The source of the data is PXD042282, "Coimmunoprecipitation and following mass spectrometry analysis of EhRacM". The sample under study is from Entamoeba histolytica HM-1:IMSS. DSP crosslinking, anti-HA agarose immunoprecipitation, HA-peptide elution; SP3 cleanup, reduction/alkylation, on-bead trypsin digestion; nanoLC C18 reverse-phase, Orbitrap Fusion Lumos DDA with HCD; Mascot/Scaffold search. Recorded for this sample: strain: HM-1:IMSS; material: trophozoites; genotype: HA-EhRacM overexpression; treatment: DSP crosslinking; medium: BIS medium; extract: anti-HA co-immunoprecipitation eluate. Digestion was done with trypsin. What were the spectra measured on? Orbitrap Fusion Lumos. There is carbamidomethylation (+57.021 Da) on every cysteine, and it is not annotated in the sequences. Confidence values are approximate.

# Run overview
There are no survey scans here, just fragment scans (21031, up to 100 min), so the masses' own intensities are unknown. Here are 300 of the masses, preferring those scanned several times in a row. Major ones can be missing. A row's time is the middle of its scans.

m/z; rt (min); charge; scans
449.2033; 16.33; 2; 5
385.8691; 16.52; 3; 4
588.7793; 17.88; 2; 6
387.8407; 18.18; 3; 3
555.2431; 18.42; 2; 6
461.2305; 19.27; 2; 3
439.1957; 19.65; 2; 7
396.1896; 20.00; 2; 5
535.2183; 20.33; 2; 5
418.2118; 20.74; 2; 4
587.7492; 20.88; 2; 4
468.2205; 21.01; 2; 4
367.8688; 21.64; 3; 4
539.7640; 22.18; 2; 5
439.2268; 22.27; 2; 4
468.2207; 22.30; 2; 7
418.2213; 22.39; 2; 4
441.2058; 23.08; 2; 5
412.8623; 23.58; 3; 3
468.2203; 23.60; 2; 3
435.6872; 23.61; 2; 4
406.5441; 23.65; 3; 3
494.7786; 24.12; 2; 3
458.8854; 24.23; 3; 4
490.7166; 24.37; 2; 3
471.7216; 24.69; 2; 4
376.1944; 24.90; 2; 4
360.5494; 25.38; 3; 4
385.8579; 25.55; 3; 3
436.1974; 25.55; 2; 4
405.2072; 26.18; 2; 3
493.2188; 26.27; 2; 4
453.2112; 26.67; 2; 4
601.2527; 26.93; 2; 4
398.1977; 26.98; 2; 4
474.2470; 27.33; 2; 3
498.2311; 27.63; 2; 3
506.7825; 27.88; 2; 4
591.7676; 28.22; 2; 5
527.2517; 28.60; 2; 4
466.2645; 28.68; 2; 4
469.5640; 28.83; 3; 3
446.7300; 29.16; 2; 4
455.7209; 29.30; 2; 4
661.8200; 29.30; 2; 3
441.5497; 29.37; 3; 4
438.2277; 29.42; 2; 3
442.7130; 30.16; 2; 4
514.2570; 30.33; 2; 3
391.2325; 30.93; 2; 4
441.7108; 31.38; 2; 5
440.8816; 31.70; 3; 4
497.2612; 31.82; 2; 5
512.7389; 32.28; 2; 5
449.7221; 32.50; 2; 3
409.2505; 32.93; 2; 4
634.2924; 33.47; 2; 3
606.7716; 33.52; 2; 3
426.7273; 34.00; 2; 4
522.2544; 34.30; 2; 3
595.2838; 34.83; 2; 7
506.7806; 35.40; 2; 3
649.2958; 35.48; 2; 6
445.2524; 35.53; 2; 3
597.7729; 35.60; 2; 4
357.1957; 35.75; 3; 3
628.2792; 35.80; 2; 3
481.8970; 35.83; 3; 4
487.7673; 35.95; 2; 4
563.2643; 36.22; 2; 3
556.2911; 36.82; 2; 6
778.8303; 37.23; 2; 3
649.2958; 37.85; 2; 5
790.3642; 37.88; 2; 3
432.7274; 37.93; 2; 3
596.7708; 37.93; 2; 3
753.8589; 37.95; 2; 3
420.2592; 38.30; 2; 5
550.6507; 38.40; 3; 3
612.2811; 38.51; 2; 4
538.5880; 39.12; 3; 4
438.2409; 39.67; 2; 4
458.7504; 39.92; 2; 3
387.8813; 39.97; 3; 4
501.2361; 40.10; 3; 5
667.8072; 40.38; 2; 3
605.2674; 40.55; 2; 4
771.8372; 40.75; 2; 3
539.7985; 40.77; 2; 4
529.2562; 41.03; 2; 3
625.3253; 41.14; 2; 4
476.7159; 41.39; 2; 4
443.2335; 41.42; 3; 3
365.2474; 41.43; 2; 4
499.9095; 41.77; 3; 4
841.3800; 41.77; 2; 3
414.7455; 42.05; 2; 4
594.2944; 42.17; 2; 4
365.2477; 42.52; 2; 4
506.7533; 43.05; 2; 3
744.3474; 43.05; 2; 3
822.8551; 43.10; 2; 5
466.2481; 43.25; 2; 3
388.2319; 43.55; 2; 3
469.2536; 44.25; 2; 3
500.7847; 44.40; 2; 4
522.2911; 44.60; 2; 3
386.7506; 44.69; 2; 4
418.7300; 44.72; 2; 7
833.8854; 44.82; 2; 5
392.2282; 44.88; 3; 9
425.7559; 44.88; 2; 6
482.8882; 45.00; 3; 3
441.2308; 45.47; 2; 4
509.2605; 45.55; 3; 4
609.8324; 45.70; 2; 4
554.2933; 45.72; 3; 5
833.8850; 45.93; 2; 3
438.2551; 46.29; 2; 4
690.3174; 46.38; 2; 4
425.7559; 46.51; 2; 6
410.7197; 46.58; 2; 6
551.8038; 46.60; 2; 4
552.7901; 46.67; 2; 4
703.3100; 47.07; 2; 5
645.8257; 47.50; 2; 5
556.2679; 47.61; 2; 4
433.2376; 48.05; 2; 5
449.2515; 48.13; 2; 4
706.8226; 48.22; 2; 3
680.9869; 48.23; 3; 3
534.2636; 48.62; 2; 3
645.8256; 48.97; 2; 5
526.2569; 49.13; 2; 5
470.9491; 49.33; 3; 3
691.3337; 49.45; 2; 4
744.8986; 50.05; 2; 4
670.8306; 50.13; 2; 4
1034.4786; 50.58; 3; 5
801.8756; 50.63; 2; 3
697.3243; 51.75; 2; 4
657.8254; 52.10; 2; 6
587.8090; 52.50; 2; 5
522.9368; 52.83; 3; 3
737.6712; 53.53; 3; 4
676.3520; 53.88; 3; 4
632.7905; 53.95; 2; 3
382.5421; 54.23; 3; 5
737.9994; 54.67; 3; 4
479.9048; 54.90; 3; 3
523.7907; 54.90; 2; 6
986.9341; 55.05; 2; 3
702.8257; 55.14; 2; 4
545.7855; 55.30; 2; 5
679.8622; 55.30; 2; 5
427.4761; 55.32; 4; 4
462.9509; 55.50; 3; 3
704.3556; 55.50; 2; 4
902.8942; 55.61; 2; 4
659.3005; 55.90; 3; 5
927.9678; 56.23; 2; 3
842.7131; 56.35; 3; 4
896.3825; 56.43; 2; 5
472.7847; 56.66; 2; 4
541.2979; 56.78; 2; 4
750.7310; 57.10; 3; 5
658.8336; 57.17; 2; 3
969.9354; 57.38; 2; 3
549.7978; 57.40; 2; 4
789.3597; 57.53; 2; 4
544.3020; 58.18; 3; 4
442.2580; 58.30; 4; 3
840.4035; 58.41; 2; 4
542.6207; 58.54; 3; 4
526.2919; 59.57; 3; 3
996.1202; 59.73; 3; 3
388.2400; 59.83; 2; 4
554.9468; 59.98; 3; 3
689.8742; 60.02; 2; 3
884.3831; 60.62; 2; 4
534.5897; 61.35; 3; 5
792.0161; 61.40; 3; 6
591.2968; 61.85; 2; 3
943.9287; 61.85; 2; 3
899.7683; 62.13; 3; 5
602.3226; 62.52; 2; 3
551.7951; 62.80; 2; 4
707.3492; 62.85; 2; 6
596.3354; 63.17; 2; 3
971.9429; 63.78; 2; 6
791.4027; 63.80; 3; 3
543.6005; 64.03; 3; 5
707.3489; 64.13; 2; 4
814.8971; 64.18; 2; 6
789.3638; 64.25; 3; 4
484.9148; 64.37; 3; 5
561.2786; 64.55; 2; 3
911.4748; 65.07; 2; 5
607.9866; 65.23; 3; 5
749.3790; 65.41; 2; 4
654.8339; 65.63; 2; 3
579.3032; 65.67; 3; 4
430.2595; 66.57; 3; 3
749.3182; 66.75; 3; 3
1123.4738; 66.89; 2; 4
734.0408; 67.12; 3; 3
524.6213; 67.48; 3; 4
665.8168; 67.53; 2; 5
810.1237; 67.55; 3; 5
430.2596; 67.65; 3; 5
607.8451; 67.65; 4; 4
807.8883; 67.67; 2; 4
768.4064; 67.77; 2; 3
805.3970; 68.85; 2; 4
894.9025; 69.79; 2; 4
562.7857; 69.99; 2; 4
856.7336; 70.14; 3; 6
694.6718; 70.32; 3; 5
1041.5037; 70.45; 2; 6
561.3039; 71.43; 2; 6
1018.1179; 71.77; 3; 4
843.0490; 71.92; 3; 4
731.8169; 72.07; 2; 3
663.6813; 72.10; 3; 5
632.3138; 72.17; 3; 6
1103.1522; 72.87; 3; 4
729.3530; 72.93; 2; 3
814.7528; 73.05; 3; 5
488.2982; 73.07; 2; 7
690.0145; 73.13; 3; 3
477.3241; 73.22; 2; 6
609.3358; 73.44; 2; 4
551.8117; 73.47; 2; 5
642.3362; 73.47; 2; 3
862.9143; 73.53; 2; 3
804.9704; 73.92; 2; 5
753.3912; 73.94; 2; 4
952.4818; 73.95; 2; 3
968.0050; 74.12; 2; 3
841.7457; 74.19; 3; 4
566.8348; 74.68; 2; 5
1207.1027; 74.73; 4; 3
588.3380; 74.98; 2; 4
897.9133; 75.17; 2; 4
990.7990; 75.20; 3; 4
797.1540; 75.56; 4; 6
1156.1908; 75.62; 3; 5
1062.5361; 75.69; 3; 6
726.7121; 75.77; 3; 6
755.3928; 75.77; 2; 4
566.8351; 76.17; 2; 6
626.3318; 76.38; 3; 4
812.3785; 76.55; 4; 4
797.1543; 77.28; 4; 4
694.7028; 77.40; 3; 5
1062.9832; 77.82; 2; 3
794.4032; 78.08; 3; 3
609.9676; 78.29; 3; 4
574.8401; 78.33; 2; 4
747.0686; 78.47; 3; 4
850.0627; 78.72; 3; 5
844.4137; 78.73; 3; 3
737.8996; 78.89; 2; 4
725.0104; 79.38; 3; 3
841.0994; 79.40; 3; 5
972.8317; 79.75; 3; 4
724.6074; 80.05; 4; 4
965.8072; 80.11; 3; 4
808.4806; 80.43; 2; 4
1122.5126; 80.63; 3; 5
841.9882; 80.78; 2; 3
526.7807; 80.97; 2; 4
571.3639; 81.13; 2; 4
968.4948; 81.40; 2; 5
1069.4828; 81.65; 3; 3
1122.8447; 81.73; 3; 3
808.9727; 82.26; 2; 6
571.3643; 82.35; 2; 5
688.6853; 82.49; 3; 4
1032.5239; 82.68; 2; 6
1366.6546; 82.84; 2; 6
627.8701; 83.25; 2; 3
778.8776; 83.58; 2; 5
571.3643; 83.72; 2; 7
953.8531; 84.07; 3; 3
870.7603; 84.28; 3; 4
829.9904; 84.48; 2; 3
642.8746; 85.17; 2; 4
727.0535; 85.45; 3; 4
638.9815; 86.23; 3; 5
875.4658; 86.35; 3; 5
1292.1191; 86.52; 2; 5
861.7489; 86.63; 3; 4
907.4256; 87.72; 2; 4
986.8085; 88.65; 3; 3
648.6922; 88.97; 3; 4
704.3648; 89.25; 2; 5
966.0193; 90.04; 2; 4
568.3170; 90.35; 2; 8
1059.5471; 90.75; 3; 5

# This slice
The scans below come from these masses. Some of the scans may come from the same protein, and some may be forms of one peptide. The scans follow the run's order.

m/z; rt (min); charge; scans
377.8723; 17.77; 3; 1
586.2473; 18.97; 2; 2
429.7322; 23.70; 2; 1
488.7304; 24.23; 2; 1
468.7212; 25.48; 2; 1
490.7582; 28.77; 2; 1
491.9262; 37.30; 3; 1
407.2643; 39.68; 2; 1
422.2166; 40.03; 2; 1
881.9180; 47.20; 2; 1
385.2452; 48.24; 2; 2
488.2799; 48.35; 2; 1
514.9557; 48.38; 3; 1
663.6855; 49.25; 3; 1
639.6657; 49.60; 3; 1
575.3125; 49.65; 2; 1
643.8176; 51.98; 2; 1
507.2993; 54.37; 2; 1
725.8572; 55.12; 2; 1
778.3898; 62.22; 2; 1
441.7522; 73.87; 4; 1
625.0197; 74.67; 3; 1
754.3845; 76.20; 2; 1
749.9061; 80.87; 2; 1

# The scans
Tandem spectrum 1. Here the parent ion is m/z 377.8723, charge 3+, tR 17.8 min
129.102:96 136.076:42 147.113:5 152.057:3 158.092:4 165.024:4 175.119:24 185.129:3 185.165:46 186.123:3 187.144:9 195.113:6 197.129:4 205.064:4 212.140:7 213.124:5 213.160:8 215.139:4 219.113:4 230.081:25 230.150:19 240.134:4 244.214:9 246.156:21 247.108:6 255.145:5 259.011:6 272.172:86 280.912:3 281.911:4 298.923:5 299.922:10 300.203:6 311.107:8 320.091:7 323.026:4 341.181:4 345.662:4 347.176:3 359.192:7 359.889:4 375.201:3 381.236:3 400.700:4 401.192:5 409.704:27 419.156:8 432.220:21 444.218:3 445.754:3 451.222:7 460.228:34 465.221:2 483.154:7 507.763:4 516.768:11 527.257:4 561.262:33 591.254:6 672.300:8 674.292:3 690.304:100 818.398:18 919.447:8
Fragment annotation:
| m/z | ion |
|---|---|
| 175.119 | y1 +R |
| 246.156 | y2 +A |
| 375.201 | y3 +E |
| 432.220 | y4 +G |
| 561.262 | y5 +E |
| 690.304 | y6 +E |
| 818.398 | y7 +K |
| 409.704 | y7^2 |
| 919.447 | y8 +T |
| 460.228 | y8^2 |
| 516.768 | y9^2 +I |
| 213.160 | b2 +VI |
| 158.092 | y1-17 |
| 672.300 | y6-18 |
| 400.700 | y7-18^2 |
| 401.192 | y7-17^2 |
| 451.222 | y8-18^2 |
| 507.763 | y9-18^2 |
| 185.165 | a2 |
| 187.144 | internal IT-28 |
| 197.129 | internal IT-18 |
| 212.140 | internal TK-18 |
| 215.139 | internal IT |
| 230.150 | internal TK |
| 341.181 | internal TKE-18 |
| 359.192 | internal TKE |
Putative peptide: VITKEEGEAR
Confidence: very high
Source protein: Rab family GTPase (EHI_059670, B1N3J0)

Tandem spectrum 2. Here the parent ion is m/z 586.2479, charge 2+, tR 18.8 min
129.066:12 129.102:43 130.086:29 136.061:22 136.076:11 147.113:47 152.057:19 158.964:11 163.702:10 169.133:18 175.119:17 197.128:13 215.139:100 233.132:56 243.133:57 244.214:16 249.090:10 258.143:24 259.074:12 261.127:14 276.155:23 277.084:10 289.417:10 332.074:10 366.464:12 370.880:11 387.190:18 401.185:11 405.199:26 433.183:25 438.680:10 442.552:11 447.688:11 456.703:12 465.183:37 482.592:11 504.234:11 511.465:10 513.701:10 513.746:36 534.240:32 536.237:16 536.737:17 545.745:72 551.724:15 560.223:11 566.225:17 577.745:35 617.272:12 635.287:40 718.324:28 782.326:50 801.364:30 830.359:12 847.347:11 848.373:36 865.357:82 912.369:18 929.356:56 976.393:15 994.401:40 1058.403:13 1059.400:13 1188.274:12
Fragment annotation:
| m/z | ion |
|---|---|
| 147.113 | y1 +K |
| 276.155 | y2 +E |
| 405.199 | y3 +E |
| 534.240 | y4 +E |
| 635.287 | y5 +T |
| 782.326 | y6 +M(ox) |
| 929.356 | y7 +M(ox) |
| 465.183 | y7^2 |
| 1058.403 | y8 +E |
| 243.133 | b2 +LE |
| 129.102 | y1-18 |
| 130.086 | y1-17 |
| 258.143 | y2-18 |
| 387.190 | y3-18 |
| 617.272 | y5-18 |
| 718.324 | y6-64 |
| 865.357 | y7-64 |
| 433.183 | y7-64^2 |
| 994.401 | y8-64 |
| 215.139 | a2 |
| 1059.400 | y8 iso1 |
Putative peptide: LEM(ox)M(ox)TEEEK
Confidence: very high
Source protein: HMG box domain-containing protein (EHI_016350, C4M3V7)

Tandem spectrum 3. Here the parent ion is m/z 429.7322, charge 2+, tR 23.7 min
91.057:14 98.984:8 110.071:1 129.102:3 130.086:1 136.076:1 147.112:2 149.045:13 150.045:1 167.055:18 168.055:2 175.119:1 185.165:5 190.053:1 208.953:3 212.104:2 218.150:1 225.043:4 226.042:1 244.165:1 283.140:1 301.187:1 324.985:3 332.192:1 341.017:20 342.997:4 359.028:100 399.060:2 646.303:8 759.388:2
Fragment annotation:
| m/z | ion |
|---|---|
| 147.112 | y1 +K |
| 244.165 | y2 +P |
| 301.187 | y3 +G |
| 646.303 | y6 +SEE |
| 759.388 | y7 +I |
| 129.102 | y1-18 |
| 130.086 | y1-17 |
| 185.165 | a2 |
Putative peptide: VISEEGPK
Confidence: high
Source protein: HMG box domain-containing protein (EHI_016350, C4M3V7)

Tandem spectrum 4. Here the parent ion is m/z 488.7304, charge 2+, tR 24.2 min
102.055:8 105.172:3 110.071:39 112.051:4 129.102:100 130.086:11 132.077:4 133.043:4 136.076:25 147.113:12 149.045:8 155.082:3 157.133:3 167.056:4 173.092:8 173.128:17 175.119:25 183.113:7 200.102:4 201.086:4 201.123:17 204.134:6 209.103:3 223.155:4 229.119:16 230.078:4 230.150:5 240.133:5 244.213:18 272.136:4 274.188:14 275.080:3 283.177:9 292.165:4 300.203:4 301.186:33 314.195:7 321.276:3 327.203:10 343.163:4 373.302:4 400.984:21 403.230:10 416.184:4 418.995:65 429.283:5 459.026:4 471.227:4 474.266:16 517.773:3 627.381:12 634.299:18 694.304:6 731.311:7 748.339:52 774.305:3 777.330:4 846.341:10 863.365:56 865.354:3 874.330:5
Fragment annotation:
| m/z | ion |
|---|---|
| 175.119 | y1 +R |
| 274.188 | y2 +V |
| 403.230 | y3 +E |
| 474.266 | y4 +A |
| 634.299 | y5 +C |
| 748.339 | y6 +N |
| 863.365 | y7 +D |
| 229.119 | b2 +ID |
| 343.163 | b3 +N |
| 731.311 | y6-17 |
| 846.341 | y7-17 |
| 201.123 | a2 |
| 102.055 | imm(E) |
| 133.043 | imm(C(cam)) |
Putative peptide: IDNCAEVR
Confidence: very high
Source protein: Diacylglycerol kinase (EHI_129320, C4M9W5)

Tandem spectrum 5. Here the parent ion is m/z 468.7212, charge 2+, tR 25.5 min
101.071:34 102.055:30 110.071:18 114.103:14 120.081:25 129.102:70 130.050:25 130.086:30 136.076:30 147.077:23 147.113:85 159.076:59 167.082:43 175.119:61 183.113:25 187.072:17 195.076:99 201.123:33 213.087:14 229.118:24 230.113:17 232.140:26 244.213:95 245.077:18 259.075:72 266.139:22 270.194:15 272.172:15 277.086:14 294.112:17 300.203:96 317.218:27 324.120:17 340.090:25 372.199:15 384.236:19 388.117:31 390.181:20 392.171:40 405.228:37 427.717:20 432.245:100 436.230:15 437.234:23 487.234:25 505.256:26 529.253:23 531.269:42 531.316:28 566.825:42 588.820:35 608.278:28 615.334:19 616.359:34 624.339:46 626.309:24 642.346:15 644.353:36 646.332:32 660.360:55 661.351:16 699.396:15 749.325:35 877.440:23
Fragment annotation:
| m/z | ion |
|---|---|
| 147.113 | y1 +K |
| 317.218 | y3 +GI |
| 432.245 | y4 +N(deam) |
| 531.316 | y5 +V |
| 660.360 | y6 +E |
| 277.086 | b2 +EM(ox) |
| 129.102 | y1-18 |
| 130.086 | y1-17 |
| 642.346 | y6-18 |
| 213.087 | b2-64 |
| 259.075 | b2-18 |
| 388.117 | b3-18 |
| 102.055 | a1 |
Putative peptide: EM(ox)EVN(deam)GIK
Confidence: very high
Source protein: Rab family GTPase (EHI_059670, B1N3J0)

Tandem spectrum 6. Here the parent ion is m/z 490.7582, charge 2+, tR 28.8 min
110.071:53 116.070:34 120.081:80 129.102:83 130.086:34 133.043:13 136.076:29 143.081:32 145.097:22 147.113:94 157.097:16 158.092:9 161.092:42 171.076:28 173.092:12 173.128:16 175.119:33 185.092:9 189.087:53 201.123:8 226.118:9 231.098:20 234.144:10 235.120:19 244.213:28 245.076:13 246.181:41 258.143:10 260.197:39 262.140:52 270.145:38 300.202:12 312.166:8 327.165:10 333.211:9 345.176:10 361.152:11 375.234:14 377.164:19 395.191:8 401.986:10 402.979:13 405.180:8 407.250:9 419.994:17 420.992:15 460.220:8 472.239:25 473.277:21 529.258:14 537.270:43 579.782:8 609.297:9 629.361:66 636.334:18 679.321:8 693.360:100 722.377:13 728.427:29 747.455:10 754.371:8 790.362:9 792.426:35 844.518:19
Fragment annotation:
| m/z | ion |
|---|---|
| 147.113 | y1 +K |
| 234.144 | y2 +S |
| 333.211 | y3 +V |
| 537.270 | y5 +GM(ox) |
| 636.334 | y6 +V |
| 693.360 | y7 +G |
| 792.426 | y8 +V |
| 189.087 | b2 +ST |
| 345.176 | b4 +VG |
| 129.102 | y1-18 |
| 130.086 | y1-17 |
| 629.361 | y7-64 |
| 728.427 | y8-64 |
| 171.076 | b2-18 |
| 270.145 | b3-18 |
| 327.165 | b4-18 |
| 161.092 | a2 |
| 258.143 | internal TVG |
| 361.152 | internal GVGM(ox) |
Putative peptide: STVGVGM(ox)VSK
Confidence: very high
Source protein: Rab family GTPase (EHI_059670, B1N3J0)

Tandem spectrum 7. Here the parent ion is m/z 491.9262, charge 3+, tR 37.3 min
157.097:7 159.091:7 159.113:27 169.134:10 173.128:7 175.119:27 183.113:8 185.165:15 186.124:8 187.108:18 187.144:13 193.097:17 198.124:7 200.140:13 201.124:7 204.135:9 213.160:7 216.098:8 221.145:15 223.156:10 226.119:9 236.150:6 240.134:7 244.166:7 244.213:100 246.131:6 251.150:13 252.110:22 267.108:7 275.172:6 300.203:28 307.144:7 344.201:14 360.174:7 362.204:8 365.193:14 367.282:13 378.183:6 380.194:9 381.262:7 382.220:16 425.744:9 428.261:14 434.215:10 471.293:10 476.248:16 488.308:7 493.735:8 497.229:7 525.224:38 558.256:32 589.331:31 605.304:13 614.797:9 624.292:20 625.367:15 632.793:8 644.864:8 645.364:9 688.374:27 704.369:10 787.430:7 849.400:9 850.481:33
Fragment annotation:
| m/z | ion |
|---|---|
| 488.308 | y4 |
| 625.367 | y5 +H |
| 850.481 | y7 +PQ |
| 425.744 | y7^2 |
| 252.110 | b2 +HN |
| 365.193 | b3 +L |
| 525.224 | b4 +C |
| 624.292 | b5 +V |
| 849.400 | b7 +PQ |
| 493.735 | b8^2 +H |
| 558.256 | b9^2 +E |
| 614.797 | b10^2 +L |
| 497.229 | a4 |
| 380.194 | internal HEL |
| 605.304 | internal PQHEL |
| 704.369 | internal PQHELV |
Putative peptide: HNLCVPQHELVK
Confidence: very high
Source protein: Diacylglycerol kinase (EHI_129320, C4M9W5)

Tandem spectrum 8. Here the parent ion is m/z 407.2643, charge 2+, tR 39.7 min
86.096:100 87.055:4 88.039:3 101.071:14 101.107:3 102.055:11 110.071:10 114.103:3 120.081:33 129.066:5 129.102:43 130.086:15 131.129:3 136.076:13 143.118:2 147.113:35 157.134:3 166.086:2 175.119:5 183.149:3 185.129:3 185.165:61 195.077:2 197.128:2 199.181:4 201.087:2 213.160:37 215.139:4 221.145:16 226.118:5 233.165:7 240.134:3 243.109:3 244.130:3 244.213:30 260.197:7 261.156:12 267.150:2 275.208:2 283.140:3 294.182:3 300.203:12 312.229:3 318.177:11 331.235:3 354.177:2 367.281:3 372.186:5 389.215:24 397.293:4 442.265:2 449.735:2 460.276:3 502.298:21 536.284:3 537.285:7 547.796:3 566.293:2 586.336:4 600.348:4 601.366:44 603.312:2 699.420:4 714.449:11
Fragment annotation:
| m/z | ion |
|---|---|
| 147.113 | y1 +K |
| 261.156 | y2 +N |
| 318.177 | y3 +G |
| 389.215 | y4 +A |
| 502.298 | y5 +L |
| 601.366 | y6 +V |
| 714.449 | y7 +L |
| 213.160 | b2 +VL |
| 312.229 | b3 +V |
| 129.102 | y1-18 |
| 130.086 | y1-17 |
| 244.130 | y2-17 |
| 372.186 | y4-17 |
| 185.165 | a2 |
| 101.071 | internal AG-28 |
| 129.066 | internal AG |
| 157.134 | internal LA-28 |
| 185.129 | internal LA |
| 243.109 | internal AGN |
| 86.096 | imm(L/I) |
| 87.055 | imm(N) |
| 101.107 | imm(K) |
Putative peptide: VLVLAGNK
Confidence: very high
Source protein: Rab family GTPase (EHI_059670, B1N3J0)

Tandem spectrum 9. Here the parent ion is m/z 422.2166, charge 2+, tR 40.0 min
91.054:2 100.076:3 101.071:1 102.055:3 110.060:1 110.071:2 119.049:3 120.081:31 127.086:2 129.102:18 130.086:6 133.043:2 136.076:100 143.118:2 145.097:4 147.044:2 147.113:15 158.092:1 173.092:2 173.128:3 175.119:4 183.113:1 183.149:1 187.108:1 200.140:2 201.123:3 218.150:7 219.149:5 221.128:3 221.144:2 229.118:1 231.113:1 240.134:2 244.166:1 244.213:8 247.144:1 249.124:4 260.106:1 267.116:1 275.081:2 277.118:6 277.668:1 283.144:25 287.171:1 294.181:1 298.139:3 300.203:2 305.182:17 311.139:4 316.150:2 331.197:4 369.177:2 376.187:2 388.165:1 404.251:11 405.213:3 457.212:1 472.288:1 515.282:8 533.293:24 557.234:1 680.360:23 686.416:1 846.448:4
Fragment annotation:
| m/z | ion |
|---|---|
| 147.113 | y1 +K |
| 218.150 | y2 +A |
| 305.182 | y3 +S |
| 404.251 | y4 +V |
| 533.293 | y5 +E |
| 680.360 | y6 +F |
| 311.139 | b2 +YF |
| 129.102 | y1-18 |
| 130.086 | y1-17 |
| 200.140 | y2-18 |
| 201.123 | y2-17 |
| 287.171 | y3-18 |
| 515.282 | y5-18 |
| 283.144 | a2 |
| 187.108 | internal VS |
| 229.118 | internal EV |
| 249.124 | internal FE-28 |
| 277.118 | internal FE |
| 298.139 | internal EVS-18 |
| 316.150 | internal EVS |
| 376.187 | internal FEV |
| 102.055 | imm(E) |
| 120.081 | imm(F) |
| 136.076 | imm(Y) |
Putative peptide: YFEVSAK
Confidence: very high
Source protein: Rab family GTPase (EHI_059670, B1N3J0)

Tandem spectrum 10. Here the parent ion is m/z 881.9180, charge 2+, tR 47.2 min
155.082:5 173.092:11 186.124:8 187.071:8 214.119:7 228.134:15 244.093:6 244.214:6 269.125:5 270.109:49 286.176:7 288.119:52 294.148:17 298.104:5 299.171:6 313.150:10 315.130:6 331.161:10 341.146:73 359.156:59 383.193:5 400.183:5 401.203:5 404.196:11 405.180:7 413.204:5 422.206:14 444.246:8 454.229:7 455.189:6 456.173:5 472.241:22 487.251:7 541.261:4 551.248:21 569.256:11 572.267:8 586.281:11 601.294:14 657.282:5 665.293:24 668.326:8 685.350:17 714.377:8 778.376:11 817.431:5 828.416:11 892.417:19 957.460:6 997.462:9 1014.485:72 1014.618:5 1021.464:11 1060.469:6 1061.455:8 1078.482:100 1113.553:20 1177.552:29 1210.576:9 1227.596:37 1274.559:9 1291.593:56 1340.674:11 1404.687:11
Fragment annotation:
| m/z | ion |
|---|---|
| 294.148 | y2 +M(ox)K |
| 422.206 | y3 +Q |
| 551.248 | y4 +E |
| 665.293 | y5 +N |
| 778.376 | y6 +L |
| 892.417 | y7 +N |
| 1021.464 | y8 +E |
| 1078.482 | y9 +G |
| 1177.552 | y10 +V |
| 1291.593 | y11 +N |
| 1404.687 | y12 +I |
| 187.071 | b2 +AD |
| 288.119 | b3 +T |
| 359.156 | b4 +A |
| 472.241 | b5 +I |
| 586.281 | b6 +N |
| 685.350 | b7 +V |
| 404.196 | y3-18 |
| 405.180 | y3-17 |
| 487.251 | y4-64 |
| 601.294 | y5-64 |
| 714.377 | y6-64 |
| 828.416 | y7-64 |
| 957.460 | y8-64 |
| 1014.485 | y9-64 |
| 1060.469 | y9-18 |
| 1061.455 | y9-17 |
| 1113.553 | y10-64 |
| 1227.596 | y11-64 |
| 1274.559 | y11-17 |
| 1340.674 | y12-64 |
| 270.109 | b3-18 |
| 341.146 | b4-18 |
| 454.229 | b5-18 |
| 569.256 | b6-17 |
| 668.326 | b7-17 |
| 331.161 | a4 |
| 444.246 | a5 |
| 155.082 | internal TA-18 |
| 173.092 | internal TA |
| 186.124 | internal NV-28 |
| 214.119 | internal NV |
| 228.134 | internal IN |
| 244.093 | internal EN |
| 286.176 | internal TAI |
| 299.171 | internal AIN |
| 400.183 | internal NVGE |
| 401.203 | internal DTAI |
Putative peptide: ADTAINVGENLNEQM(ox)K
Confidence: very high
Source protein: Rab family GTPase (EHI_059670, B1N3J0)

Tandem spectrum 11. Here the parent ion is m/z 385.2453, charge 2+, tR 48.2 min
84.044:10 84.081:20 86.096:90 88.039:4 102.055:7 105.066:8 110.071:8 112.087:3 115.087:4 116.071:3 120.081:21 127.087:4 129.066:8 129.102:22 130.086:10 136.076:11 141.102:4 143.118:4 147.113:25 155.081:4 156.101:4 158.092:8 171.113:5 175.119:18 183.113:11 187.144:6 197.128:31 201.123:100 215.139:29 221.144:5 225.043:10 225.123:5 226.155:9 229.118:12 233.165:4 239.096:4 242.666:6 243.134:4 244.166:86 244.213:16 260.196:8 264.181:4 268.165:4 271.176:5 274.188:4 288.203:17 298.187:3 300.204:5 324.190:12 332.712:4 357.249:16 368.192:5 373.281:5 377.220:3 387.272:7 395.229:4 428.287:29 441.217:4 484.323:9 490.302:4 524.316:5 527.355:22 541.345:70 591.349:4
Fragment annotation:
| m/z | ion |
|---|---|
| 147.113 | y1 +K |
| 244.166 | y2 +P |
| 357.249 | y3 +L |
| 428.287 | y4 +A |
| 527.355 | y5 +V |
| 264.181 | y5^2 |
| 243.134 | b2 +EI |
| 129.102 | y1-18 |
| 130.086 | y1-17 |
| 226.155 | y2-18 |
| 225.123 | b2-18 |
| 324.190 | b3-18 |
| 395.229 | b4-18 |
| 102.055 | a1 |
| 215.139 | a2 |
| 84.044 | imm(E-18) |
| 84.081 | imm(K-17) |
| 86.096 | imm(L/I) |
Putative peptide: EIVALPK
Confidence: very high
Source protein: Rab family GTPase (EHI_059670, B1N3J0)

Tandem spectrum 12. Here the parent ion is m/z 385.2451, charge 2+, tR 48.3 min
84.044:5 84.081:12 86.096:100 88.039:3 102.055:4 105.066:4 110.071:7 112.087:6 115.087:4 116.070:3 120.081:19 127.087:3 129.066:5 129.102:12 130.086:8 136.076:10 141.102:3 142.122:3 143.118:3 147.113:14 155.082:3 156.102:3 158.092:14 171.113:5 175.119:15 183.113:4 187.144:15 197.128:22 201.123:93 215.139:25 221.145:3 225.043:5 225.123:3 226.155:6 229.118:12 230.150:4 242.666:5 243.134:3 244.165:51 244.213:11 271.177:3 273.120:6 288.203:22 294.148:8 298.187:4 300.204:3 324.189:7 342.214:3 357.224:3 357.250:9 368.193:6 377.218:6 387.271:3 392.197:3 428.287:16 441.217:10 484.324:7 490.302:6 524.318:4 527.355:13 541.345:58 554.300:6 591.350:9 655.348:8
The same precursor as scan 11 and at about the same time. The peaks in common include scan 11's b2, y1, y2, y3, y4 and y5.
Fragment annotation:
| m/z | ion |
|---|---|
| 147.113 | y1 +K |
| 244.165 | y2 +P |
| 357.250 | y3 +L |
| 428.287 | y4 +A |
| 527.355 | y5 +V |
| 243.134 | b2 +EI |
| 129.102 | y1-18 |
| 130.086 | y1-17 |
| 226.155 | y2-18 |
| 225.123 | b2-18 |
| 324.189 | b3-18 |
| 102.055 | a1 |
| 215.139 | a2 |
| 84.044 | imm(E-18) |
| 84.081 | imm(K-17) |
| 86.096 | imm(L/I) |
Putative peptide: EIVALPK
Confidence: very high
Source protein: Rab family GTPase (EHI_059670, B1N3J0)

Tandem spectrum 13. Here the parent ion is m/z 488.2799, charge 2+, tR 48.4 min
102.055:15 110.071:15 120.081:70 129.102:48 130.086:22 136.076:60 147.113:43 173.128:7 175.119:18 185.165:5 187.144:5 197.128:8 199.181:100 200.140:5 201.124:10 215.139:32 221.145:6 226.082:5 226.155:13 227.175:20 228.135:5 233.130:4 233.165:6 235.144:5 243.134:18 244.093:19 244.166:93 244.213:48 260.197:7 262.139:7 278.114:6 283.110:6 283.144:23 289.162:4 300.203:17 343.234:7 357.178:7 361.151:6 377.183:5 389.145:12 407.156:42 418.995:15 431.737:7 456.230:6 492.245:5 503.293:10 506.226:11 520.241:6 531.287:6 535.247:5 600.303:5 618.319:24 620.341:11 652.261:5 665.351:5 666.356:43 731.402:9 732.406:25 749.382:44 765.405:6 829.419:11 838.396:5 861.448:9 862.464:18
Fragment annotation:
| m/z | ion |
|---|---|
| 147.113 | y1 +K |
| 244.166 | y2 +P |
| 343.234 | y3 +V |
| 620.341 | y5 +NY |
| 749.382 | y6 +E |
| 862.464 | y7 +I |
| 431.737 | y7^2 |
| 227.175 | b2 +LI |
| 129.102 | y1-18 |
| 130.086 | y1-17 |
| 226.155 | y2-18 |
| 199.181 | a2 |
| 357.178 | internal IEN |
| 377.183 | internal NYV |
| 389.145 | internal ENY-18 |
| 407.156 | internal ENY |
| 506.226 | internal ENYV |
| 520.241 | internal IENY |
| 102.055 | imm(E) |
| 136.076 | imm(Y) |
Putative peptide: LIENYVPK
Confidence: very high
Source protein: Diacylglycerol kinase (EHI_129320, C4M9W5)

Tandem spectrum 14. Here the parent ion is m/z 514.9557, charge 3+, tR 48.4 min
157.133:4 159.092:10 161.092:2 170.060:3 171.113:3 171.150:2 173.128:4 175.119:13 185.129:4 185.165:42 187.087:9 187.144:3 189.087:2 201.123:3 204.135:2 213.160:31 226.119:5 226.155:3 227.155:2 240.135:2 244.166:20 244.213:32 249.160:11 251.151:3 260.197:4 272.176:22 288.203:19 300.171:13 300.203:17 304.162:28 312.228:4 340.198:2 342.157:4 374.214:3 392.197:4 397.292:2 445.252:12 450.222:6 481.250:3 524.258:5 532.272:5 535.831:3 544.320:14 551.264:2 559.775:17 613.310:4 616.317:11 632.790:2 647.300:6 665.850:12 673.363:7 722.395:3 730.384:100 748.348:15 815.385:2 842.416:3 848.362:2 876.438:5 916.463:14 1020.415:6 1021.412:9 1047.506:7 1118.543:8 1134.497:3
Compared with scan 8, this peptide measures about 729.33 Da heavier. The peaks in common include that scan's b2 and b3. Shifted by that mass: that scan's y1 to 876.438 (y7 here), y3 to 1047.506 (y9 here), y4 to 1118.543 (y10 here).
Fragment annotation:
| m/z | ion |
|---|---|
| 175.119 | y1 +R |
| 304.162 | y2 +E |
| 532.272 | y4 +LD |
| 647.300 | y5 +D |
| 748.348 | y6 +T |
| 876.438 | y7 +K |
| 1047.506 | y9 +GN |
| 524.258 | y9^2 |
| 1118.543 | y10 +A |
| 559.775 | y10^2 |
| 616.317 | y11^2 +L |
| 665.850 | y12^2 +V |
| 722.395 | y13^2 +L |
| 213.160 | b2 +VL |
| 312.228 | b3 +V |
| 551.264 | y10-17^2 |
| 185.165 | a2 |
Putative peptide: VLVLAGNKTDLDER
Confidence: very high
Source protein: Rab family GTPase (EHI_059670, B1N3J0)
Probably co-isolated: LWGEVAQAR [z=2] - b2 300.171, y3 374.214, y4 445.252, y5 544.320, y6 673.363, y7 730.384, y8 916.463

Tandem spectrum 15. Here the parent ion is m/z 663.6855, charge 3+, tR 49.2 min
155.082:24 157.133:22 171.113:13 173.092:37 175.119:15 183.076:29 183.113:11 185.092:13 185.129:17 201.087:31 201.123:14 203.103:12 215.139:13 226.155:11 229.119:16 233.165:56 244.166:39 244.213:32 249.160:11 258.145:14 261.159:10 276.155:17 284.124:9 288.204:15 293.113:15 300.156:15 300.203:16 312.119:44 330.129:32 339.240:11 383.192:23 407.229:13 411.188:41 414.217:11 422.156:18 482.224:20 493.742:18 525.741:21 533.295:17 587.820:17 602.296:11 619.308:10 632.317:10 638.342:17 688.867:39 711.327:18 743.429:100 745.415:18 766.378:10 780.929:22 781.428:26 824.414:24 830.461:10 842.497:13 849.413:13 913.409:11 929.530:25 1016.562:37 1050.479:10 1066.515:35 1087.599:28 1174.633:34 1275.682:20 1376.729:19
Fragment annotation:
| m/z | ion |
|---|---|
| 276.155 | y2 +EK |
| 203.103 | y3^2 +E |
| 533.295 | y4 +K |
| 743.429 | y6 +PI |
| 842.497 | y7 +V |
| 929.530 | y8 +S |
| 1016.562 | y9 +S |
| 1087.599 | y10 +A |
| 1174.633 | y11 +S |
| 587.820 | y11^2 |
| 1275.682 | y12 +T |
| 638.342 | y12^2 |
| 1376.729 | y13 +T |
| 688.867 | y13^2 |
| 745.415 | y14^2 +I |
| 780.929 | y15^2 +A |
| 830.461 | y16^2 +V |
| 201.087 | b2 +EA |
| 330.129 | b3 +E |
| 258.145 | y2-18 |
| 183.076 | b2-18 |
| 312.119 | b3-18 |
| 411.188 | b4-18 |
| 482.224 | b5-18 |
| 173.092 | a2 |
| 157.133 | internal AI-28 |
| 171.113 | internal VA |
| 185.129 | internal AI |
| 201.123 | internal EV-28 |
| 215.139 | internal IT |
| 229.119 | internal EV |
| 300.156 | internal AEV |
| 339.240 | internal PIK |
| 781.428 | y15^2 iso1 |
Putative peptide: EAEVAITTSASSVPIKEEK
Confidence: very high
Source protein: Rab family GTPase (EHI_059670, B1N3J0)
Probably co-isolated: YLHM(ox)FPDYPK [z=2] - y2 244.166, y3 407.229, b3 414.217, y5 619.308, y6 766.378, y7 913.409, y8 1050.479

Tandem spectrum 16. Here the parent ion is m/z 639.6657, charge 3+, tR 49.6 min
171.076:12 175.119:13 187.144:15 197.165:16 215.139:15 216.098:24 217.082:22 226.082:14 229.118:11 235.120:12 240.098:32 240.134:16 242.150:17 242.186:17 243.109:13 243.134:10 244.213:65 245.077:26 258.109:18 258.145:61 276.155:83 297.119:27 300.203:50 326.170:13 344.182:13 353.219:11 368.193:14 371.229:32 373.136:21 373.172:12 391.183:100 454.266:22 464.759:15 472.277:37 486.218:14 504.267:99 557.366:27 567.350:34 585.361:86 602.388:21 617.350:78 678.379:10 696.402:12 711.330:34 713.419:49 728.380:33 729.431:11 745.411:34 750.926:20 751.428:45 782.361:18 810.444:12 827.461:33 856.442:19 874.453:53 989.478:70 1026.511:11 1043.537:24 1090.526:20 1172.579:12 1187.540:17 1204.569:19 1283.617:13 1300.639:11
Fragment annotation:
| m/z | ion |
|---|---|
| 276.155 | y2 +EK |
| 391.183 | y3 +D |
| 504.267 | y4 +I |
| 617.350 | y5 +I |
| 745.411 | y6 +Q |
| 874.453 | y7 +E |
| 989.478 | y8 +D |
| 1090.526 | y9 +T |
| 1204.569 | y10 +N |
| 242.186 | b2 +KL |
| 371.229 | b3 +E |
| 472.277 | b4 +T |
| 585.361 | b5 +I |
| 713.419 | b6 +Q |
| 827.461 | b7 +N |
| 464.759 | b8^2 +T |
| 1043.537 | b9 +D |
| 1172.579 | b10 +E |
| 1300.639 | b11 +Q |
| 258.145 | y2-18 |
| 373.172 | y3-18 |
| 728.380 | y6-17 |
| 856.442 | y7-18 |
| 1187.540 | y10-17 |
| 353.219 | b3-18 |
| 454.266 | b4-18 |
| 567.350 | b5-18 |
| 1026.511 | b9-17 |
| 1283.617 | b11-17 |
| 557.366 | a5 |
| 187.144 | internal TI-28 |
| 215.139 | internal TI |
| 216.098 | internal NT |
| 217.082 | internal TD |
| 229.118 | internal ID |
| 240.098 | internal EQ-18 |
| 242.150 | internal IQ |
| 243.109 | internal QN |
| 243.134 | internal LE |
| 245.077 | internal DE |
| 258.109 | internal EQ |
| 326.170 | internal LET-18 |
| 344.182 | internal LET |
| 373.136 | internal DEQ |
| 486.218 | internal DEQI |
Putative peptide: KLETIQNTDEQIIDEK
Confidence: very high
Source protein: Rab family GTPase (EHI_059670, B1N3J0)

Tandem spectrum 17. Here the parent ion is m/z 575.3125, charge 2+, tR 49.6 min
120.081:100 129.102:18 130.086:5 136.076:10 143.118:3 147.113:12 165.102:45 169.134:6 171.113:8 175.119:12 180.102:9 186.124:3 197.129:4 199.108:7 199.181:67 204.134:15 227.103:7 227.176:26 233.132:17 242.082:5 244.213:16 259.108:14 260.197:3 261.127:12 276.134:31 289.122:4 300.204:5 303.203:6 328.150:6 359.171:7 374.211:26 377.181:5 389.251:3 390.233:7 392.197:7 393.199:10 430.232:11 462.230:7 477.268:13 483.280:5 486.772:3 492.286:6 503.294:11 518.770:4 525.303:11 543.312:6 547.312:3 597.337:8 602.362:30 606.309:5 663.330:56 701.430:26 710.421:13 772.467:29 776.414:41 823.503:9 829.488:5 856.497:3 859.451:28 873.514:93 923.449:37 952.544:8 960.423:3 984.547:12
Fragment annotation:
| m/z | ion |
|---|---|
| 147.113 | y1 +K |
| 204.134 | y2 +G |
| 303.203 | y3 +V |
| 390.233 | y4 +S |
| 477.268 | y5 +S |
| 606.309 | y6 +E |
| 663.330 | y7 +G |
| 776.414 | y8 +I |
| 923.449 | y9 +M(ox) |
| 462.230 | y9^2 |
| 518.770 | y10^2 +I |
| 227.176 | b2 +LI |
| 374.211 | b3 +M(ox) |
| 129.102 | y1-18 |
| 130.086 | y1-17 |
| 186.124 | y2-18 |
| 859.451 | y9-64 |
| 430.232 | y9-64^2 |
| 486.772 | y10-64^2 |
| 199.181 | a2 |
| 543.312 | precursor-64^2 |
Putative peptide: LIM(ox)IGESSVGK
Confidence: moderate
Lower-ranked matches: ILM(ox)IGESSVGK, very low
Source protein: Rab family GTPase (EHI_059670, B1N3J0)
Probably co-isolated: FQTAVVNTIR [z=2] - y1 175.119, b2 276.134, b3 377.181, y3 389.251, y4 503.294, y5 602.362, y6 701.430, y7 772.467, y8 873.514

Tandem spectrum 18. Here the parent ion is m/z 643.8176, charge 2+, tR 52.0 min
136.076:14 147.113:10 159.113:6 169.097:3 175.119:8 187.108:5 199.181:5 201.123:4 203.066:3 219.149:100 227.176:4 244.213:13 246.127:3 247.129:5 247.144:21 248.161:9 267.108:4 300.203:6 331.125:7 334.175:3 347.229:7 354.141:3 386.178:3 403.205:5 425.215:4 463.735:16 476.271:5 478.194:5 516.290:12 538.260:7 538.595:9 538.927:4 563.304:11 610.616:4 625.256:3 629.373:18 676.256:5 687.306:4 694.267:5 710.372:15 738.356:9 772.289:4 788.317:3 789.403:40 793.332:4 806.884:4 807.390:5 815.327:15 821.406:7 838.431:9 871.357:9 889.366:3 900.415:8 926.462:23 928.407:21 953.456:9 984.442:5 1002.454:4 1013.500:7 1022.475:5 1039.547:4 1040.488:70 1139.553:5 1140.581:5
Fragment annotation:
| m/z | ion |
|---|---|
| 147.113 | y1 +K |
| 248.161 | y2 +T |
| 347.229 | y3 +V |
| 476.271 | y4 +E |
| 563.304 | y5 +S |
| 710.372 | y6 +F |
| 838.431 | y7 +Q |
| 953.456 | y8 +D |
| 1040.488 | y9 +S |
| 1139.553 | y10 +V |
| 247.144 | b2 +FV |
| 334.175 | b3 +S |
| 821.406 | y7-17 |
| 1022.475 | y9-18 |
| 219.149 | a2 |
| 201.123 | internal VT |
| 203.066 | internal SD |
| 331.125 | internal SDQ |
| 478.194 | internal SDQF |
Putative peptide: FVSDQFSEVTK
Confidence: very high
Source protein: Rab family GTPase (EHI_059670, B1N3J0)
Probably co-isolated: VSEHGDYTIHCLLNNR [z=3] - y1 175.119, b2 187.108, y3 403.205, y4 516.290, b6 625.256, y5 629.373, b7 788.317, y6 789.403, b8 889.366, y7 926.462, b9 1002.454, y8 1039.547

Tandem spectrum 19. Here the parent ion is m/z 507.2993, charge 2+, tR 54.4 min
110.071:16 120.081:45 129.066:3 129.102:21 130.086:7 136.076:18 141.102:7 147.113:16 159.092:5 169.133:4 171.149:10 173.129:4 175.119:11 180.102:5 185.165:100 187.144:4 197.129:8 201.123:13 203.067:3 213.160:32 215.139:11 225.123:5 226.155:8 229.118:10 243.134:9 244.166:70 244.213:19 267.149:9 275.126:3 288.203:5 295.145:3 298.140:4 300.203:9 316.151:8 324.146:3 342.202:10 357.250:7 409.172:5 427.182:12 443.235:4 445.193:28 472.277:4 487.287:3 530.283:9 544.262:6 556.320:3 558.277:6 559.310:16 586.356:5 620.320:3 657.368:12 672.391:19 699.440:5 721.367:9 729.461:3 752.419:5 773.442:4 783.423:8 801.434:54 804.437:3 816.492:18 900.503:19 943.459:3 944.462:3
Fragment annotation:
| m/z | ion |
|---|---|
| 147.113 | y1 +K |
| 244.166 | y2 +P |
| 357.250 | y3 +I |
| 472.277 | y4 +D |
| 559.310 | y5 +S |
| 672.391 | y6 +I |
| 801.434 | y7 +E |
| 900.503 | y8 +V |
| 213.160 | b2 +IV |
| 342.202 | b3 +E |
| 129.102 | y1-18 |
| 130.086 | y1-17 |
| 226.155 | y2-18 |
| 783.423 | y7-18 |
| 752.419 | b7-18 |
| 185.165 | a2 |
| 173.129 | internal IS-28 |
| 201.123 | internal IS |
| 203.067 | internal SD |
| 215.139 | internal EI-28 |
| 225.123 | internal EI-18 |
| 229.118 | internal VE |
| 243.134 | internal EI |
| 298.140 | internal ISD-18 |
| 316.151 | internal ISD |
| 445.193 | internal EISD |
Putative peptide: IVEISDIPK
Confidence: very high
Source protein: HMG box domain-containing protein (EHI_016350, C4M3V7)

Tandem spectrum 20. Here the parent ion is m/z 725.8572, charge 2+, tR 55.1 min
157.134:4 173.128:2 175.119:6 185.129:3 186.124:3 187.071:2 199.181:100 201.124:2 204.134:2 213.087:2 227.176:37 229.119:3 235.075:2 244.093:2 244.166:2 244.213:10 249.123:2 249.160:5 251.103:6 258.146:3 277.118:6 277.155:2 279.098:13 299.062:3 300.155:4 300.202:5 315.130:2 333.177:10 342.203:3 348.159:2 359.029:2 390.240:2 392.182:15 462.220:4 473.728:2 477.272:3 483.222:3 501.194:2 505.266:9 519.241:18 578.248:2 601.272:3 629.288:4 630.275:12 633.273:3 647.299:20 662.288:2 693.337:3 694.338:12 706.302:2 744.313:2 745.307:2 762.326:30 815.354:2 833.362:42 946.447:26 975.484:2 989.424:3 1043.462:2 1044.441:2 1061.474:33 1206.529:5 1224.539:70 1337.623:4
Fragment annotation:
| m/z | ion |
|---|---|
| 333.177 | y3 +GEK |
| 462.220 | y4 +E |
| 519.241 | y5 +G |
| 647.299 | y6 +Q |
| 762.326 | y7 +D |
| 833.362 | y8 +A |
| 946.447 | y9 +L |
| 473.728 | y9^2 |
| 1061.474 | y10 +D |
| 1224.539 | y11 +Y |
| 1337.623 | y12 +I |
| 227.176 | b2 +LI |
| 390.240 | b3 +Y |
| 505.266 | b4 +D |
| 258.146 | y2-18 |
| 629.288 | y6-18 |
| 630.275 | y6-17 |
| 744.313 | y7-18 |
| 745.307 | y7-17 |
| 815.354 | y8-18 |
| 1043.462 | y10-18 |
| 1044.441 | y10-17 |
| 1206.529 | y11-18 |
| 199.181 | a2 |
| 477.272 | a4 |
| 157.134 | internal LA-28 |
| 185.129 | internal LA |
| 187.071 | internal AD |
| 201.124 | internal DL-28 |
| 229.119 | internal DL |
| 244.093 | internal DQ |
| 249.160 | internal IY-28 |
| 251.103 | internal YD-28 |
| 277.155 | internal IY |
| 279.098 | internal YD |
| 300.155 | internal DLA |
| 315.130 | internal ADQ |
| 392.182 | internal IYD |
Putative peptide: LIYDLADQGEGEK
Confidence: very high
Source protein: histidine--tRNA ligase (EHI_180020, C4M653)

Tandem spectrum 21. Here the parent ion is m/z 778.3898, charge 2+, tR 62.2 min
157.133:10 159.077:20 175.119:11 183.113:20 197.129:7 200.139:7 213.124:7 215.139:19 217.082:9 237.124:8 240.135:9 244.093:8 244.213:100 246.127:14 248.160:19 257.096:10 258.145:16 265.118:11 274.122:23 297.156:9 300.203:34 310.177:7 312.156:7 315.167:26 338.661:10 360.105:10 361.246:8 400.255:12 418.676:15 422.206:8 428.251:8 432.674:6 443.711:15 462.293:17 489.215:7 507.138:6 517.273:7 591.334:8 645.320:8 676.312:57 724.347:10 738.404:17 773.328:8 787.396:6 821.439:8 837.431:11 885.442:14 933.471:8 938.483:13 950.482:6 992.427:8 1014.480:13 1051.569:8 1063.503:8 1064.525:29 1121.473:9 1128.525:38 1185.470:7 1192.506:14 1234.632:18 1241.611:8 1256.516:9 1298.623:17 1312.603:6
Fragment annotation:
| m/z | ion |
|---|---|
| 248.160 | y2 +TK |
| 361.246 | y3 +L |
| 462.293 | y4 +T |
| 591.334 | y5 +E |
| 738.404 | y6 +F |
| 885.442 | y7 +M(ox) |
| 1014.480 | y8 +E |
| 1128.525 | y9 +N |
| 1241.611 | y10 +I |
| 1298.623 | y11 +G |
| 159.077 | b2 +TG |
| 258.145 | b3 +V |
| 315.167 | b4 +G |
| 428.251 | b5 +I |
| 821.439 | y7-64 |
| 950.482 | y8-64 |
| 1064.525 | y9-64 |
| 1234.632 | y11-64 |
| 240.135 | b3-18 |
| 297.156 | b4-18 |
| 400.255 | a5 |
Putative peptide: TGVGINEM(ox)FETLTK
Confidence: very high
Source protein: Rab family GTPase (EHI_059670, B1N3J0)

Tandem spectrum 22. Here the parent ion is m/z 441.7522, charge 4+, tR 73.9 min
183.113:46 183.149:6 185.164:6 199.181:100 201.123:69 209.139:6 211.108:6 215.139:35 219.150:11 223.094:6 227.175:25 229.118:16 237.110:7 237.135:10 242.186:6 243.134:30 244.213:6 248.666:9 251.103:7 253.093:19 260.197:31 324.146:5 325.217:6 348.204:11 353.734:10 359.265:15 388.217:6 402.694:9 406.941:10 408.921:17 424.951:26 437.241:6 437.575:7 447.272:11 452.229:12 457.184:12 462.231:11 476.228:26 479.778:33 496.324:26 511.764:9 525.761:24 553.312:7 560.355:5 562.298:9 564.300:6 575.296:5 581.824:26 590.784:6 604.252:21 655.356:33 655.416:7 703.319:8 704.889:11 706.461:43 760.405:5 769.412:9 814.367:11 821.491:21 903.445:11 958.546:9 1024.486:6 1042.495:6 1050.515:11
Fragment annotation:
| m/z | ion |
|---|---|
| 260.197 | y2 +IK |
| 359.265 | y3 +V |
| 496.324 | y4 +H |
| 248.666 | y4^2 |
| 706.461 | y6 +PI |
| 353.734 | y6^2 |
| 821.491 | y7 +D |
| 958.546 | y8 +H |
| 479.778 | y8^2 |
| 553.312 | y9^2 +F |
| 581.824 | y10^2 +G |
| 388.217 | y10^3 |
| 655.356 | y11^2 +F |
| 437.241 | y11^3 |
| 704.889 | y12^2 +V |
| 769.412 | y13^2 +E |
| 227.175 | b2 +LL |
| 242.186 | y2-18 |
| 760.405 | y13-18^2 |
| 199.181 | a2 |
| 201.123 | internal EV-28 |
| 209.139 | internal HV-28 |
| 211.108 | internal EV-18 |
| 215.139 | internal LE-28 |
| 229.118 | internal EV |
| 237.135 | internal HV |
| 243.134 | internal LE |
| 253.093 | internal HD |
| 348.204 | internal PIH |
| 447.272 | internal PIHV |
| 457.184 | internal GFHD |
| 560.355 | internal PIHVI |
| 437.575 | y11^3 iso1 |
Putative peptide: LLEVFGFHDPIHVIK
Confidence: very high
Source protein: Diacylglycerol kinase (EHI_129320, C4M9W5)

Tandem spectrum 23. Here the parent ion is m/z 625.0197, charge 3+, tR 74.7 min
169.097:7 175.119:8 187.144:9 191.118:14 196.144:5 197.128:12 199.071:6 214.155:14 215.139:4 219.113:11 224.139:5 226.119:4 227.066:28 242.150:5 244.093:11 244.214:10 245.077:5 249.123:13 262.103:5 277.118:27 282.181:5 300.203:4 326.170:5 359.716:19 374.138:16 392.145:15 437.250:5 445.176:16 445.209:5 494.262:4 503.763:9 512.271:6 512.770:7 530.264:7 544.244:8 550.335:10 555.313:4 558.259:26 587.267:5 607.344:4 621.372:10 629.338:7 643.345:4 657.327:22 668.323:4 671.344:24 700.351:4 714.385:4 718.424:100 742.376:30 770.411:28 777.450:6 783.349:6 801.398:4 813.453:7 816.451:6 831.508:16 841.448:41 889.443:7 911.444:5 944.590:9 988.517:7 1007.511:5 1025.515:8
Fragment annotation:
| m/z | ion |
|---|---|
| 175.119 | y1 +R |
| 437.250 | y3 +VY |
| 550.335 | y4 +L |
| 621.372 | y5 +A |
| 718.424 | y6 +P |
| 359.716 | y6^2 |
| 831.508 | y7 +I |
| 944.590 | y8 +L |
| 816.451 | y14^2 |
| 242.150 | b2 +QL |
| 224.139 | b2-18 |
| 326.170 | b3-17 |
| 668.323 | b6-18 |
| 783.349 | b7-18 |
| 911.444 | b8-18 |
| 1025.515 | b9-17 |
| 512.770 | b9-18^2 |
| 841.448 | b15-17^2 |
| 214.155 | a2 |
| 282.181 | internal IPA |
Putative peptide: QLTIDDDKLIPALVYR
Confidence: very high
Source protein: histidine--tRNA ligase (EHI_180020, C4M653)

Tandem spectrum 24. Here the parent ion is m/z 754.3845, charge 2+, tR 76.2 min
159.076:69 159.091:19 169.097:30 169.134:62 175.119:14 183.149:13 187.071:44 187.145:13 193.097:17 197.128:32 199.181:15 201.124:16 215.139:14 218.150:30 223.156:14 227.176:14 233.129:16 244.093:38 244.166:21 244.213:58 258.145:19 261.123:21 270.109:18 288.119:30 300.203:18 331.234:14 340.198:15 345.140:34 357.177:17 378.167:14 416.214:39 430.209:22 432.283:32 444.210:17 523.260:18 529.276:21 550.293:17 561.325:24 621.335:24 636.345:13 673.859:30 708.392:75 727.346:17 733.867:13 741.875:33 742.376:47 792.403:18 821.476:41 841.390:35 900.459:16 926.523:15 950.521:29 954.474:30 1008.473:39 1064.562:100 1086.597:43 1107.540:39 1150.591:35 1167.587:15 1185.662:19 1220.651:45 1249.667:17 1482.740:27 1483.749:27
Fragment annotation:
| m/z | ion |
|---|---|
| 218.150 | y2 +AK |
| 331.234 | y3 +L |
| 432.283 | y4 +T |
| 561.325 | y5 +E |
| 708.392 | y6 +F |
| 821.476 | y7 +I |
| 950.521 | y8 +E |
| 1064.562 | y9 +N |
| 1220.651 | y11 +GV |
| 159.076 | b2 +TG |
| 288.119 | b3 +E |
| 345.140 | b4 +G |
| 444.210 | b5 +V |
| 201.124 | y2-17 |
| 270.109 | b3-18 |
| 416.214 | a5 |
| 244.093 | internal GEG |
| 357.177 | internal NEI |
| 378.167 | internal FET |
Putative peptide: TGEGVNEIFETLAK
Confidence: very high
Source protein: a variant or close relative of Rab family GTPase (EHI_059670, B1N3J0)

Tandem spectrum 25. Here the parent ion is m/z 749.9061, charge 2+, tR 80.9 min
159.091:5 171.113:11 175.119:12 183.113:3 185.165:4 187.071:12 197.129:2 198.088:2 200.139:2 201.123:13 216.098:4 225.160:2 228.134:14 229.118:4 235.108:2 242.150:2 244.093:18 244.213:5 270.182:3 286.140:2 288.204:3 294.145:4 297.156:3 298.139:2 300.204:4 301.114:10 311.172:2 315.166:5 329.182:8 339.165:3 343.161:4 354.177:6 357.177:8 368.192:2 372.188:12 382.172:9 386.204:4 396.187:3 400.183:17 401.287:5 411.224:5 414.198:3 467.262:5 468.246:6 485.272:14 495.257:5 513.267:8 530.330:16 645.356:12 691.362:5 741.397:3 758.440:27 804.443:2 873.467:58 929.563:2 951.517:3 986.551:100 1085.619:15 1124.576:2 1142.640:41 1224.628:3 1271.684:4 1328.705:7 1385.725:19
Fragment annotation:
| m/z | ion |
|---|---|
| 175.119 | y1 +R |
| 288.204 | y2 +I |
| 401.287 | y3 +L |
| 530.330 | y4 +E |
| 645.356 | y5 +D |
| 758.440 | y6 +L |
| 873.467 | y7 +D |
| 986.551 | y8 +I |
| 1085.619 | y9 +V |
| 1142.640 | y10 +G |
| 1271.684 | y11 +E |
| 1328.705 | y12 +G |
| 1385.725 | y13 +G |
| 171.113 | b2 +IG |
| 228.134 | b3 +G |
| 357.177 | b4 +E |
| 414.198 | b5 +G |
| 513.267 | b6 +V |
| 339.165 | b4-18 |
| 396.187 | b5-18 |
| 495.257 | b6-18 |
| 200.139 | a3 |
| 329.182 | a4 |
| 386.204 | a5 |
| 485.272 | a6 |
| 741.397 | precursor-17^2 |
| 187.071 | internal GE |
| 201.123 | internal ID-28 |
| 229.118 | internal ID |
| 244.093 | internal GGE |
| 270.182 | internal GVI |
| 286.140 | internal EGV |
| 301.114 | internal GGEG |
| 343.161 | internal GEGV |
Putative peptide: IGGEGVIDLDELIR
Confidence: high
Source protein: HMG box domain-containing protein (EHI_016350, C4M3V7)

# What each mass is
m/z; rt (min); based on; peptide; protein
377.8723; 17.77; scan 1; VITKEEGEAR; Rab family GTPase (B1N3J0)
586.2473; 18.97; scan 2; LEM(ox)M(ox)TEEEK; HMG box domain-containing protein (C4M3V7)
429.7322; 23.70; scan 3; VISEEGPK; HMG box domain-containing protein (C4M3V7)
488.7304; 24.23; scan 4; IDNCAEVR; Diacylglycerol kinase (C4M9W5)
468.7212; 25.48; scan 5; EM(ox)EVN(deam)GIK; Rab family GTPase (B1N3J0)
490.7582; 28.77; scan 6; STVGVGM(ox)VSK; Rab family GTPase (B1N3J0)
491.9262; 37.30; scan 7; HNLCVPQHELVK; Diacylglycerol kinase (C4M9W5)
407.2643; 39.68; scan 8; VLVLAGNK; Rab family GTPase (B1N3J0)
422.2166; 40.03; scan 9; YFEVSAK; Rab family GTPase (B1N3J0)
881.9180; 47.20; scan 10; ADTAINVGENLNEQM(ox)K; Rab family GTPase (B1N3J0)
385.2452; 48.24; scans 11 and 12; EIVALPK; Rab family GTPase (B1N3J0)
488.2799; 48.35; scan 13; LIENYVPK; Diacylglycerol kinase (C4M9W5)
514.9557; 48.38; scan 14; VLVLAGNKTDLDER; Rab family GTPase (B1N3J0)
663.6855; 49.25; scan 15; EAEVAITTSASSVPIKEEK; Rab family GTPase (B1N3J0)
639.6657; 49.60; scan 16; KLETIQNTDEQIIDEK; Rab family GTPase (B1N3J0)
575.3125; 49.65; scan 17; LIM(ox)IGESSVGK (I or L uncertain); Rab family GTPase (B1N3J0)
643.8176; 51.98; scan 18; FVSDQFSEVTK; Rab family GTPase (B1N3J0)
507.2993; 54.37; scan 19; IVEISDIPK; HMG box domain-containing protein (C4M3V7)
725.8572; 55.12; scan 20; LIYDLADQGEGEK; histidine--tRNA ligase (C4M653)
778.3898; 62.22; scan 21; TGVGINEM(ox)FETLTK; Rab family GTPase (B1N3J0)
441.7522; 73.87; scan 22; LLEVFGFHDPIHVIK; Diacylglycerol kinase (C4M9W5)
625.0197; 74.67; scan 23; QLTIDDDKLIPALVYR; histidine--tRNA ligase (C4M653)
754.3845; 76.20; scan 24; TGEGVNEIFETLAK; a variant or close relative of Rab family GTPase (B1N3J0)
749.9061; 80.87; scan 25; IGGEGVIDLDELIR; HMG box domain-containing protein (C4M3V7)

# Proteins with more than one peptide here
- Scans 1, 5, 6, 8, 9, 10, 11, 12, 14, 15, 16, 17, 18, 21 and 24: 14 peptides of Rab family GTPase (EHI_059670, B1N3J0) or of its close relatives.
- Scans 2, 3, 19 and 25: 4 peptides of HMG box domain-containing protein (EHI_016350, C4M3V7). These scans cover residues 35-43, 75-82, 236-244 and 268-281 of its 329 residues.
- Scans 4, 7, 13 and 22: 4 peptides of Diacylglycerol kinase (EHI_129320, C4M9W5). These scans cover residues 17-28, 217-224, 336-343 and 468-482 of its 539 residues.
- Scans 20 and 23: 2 peptides of histidine--tRNA ligase (EHI_180020, C4M653). These scans cover residues 94-106 and 456-471 of its 506 residues.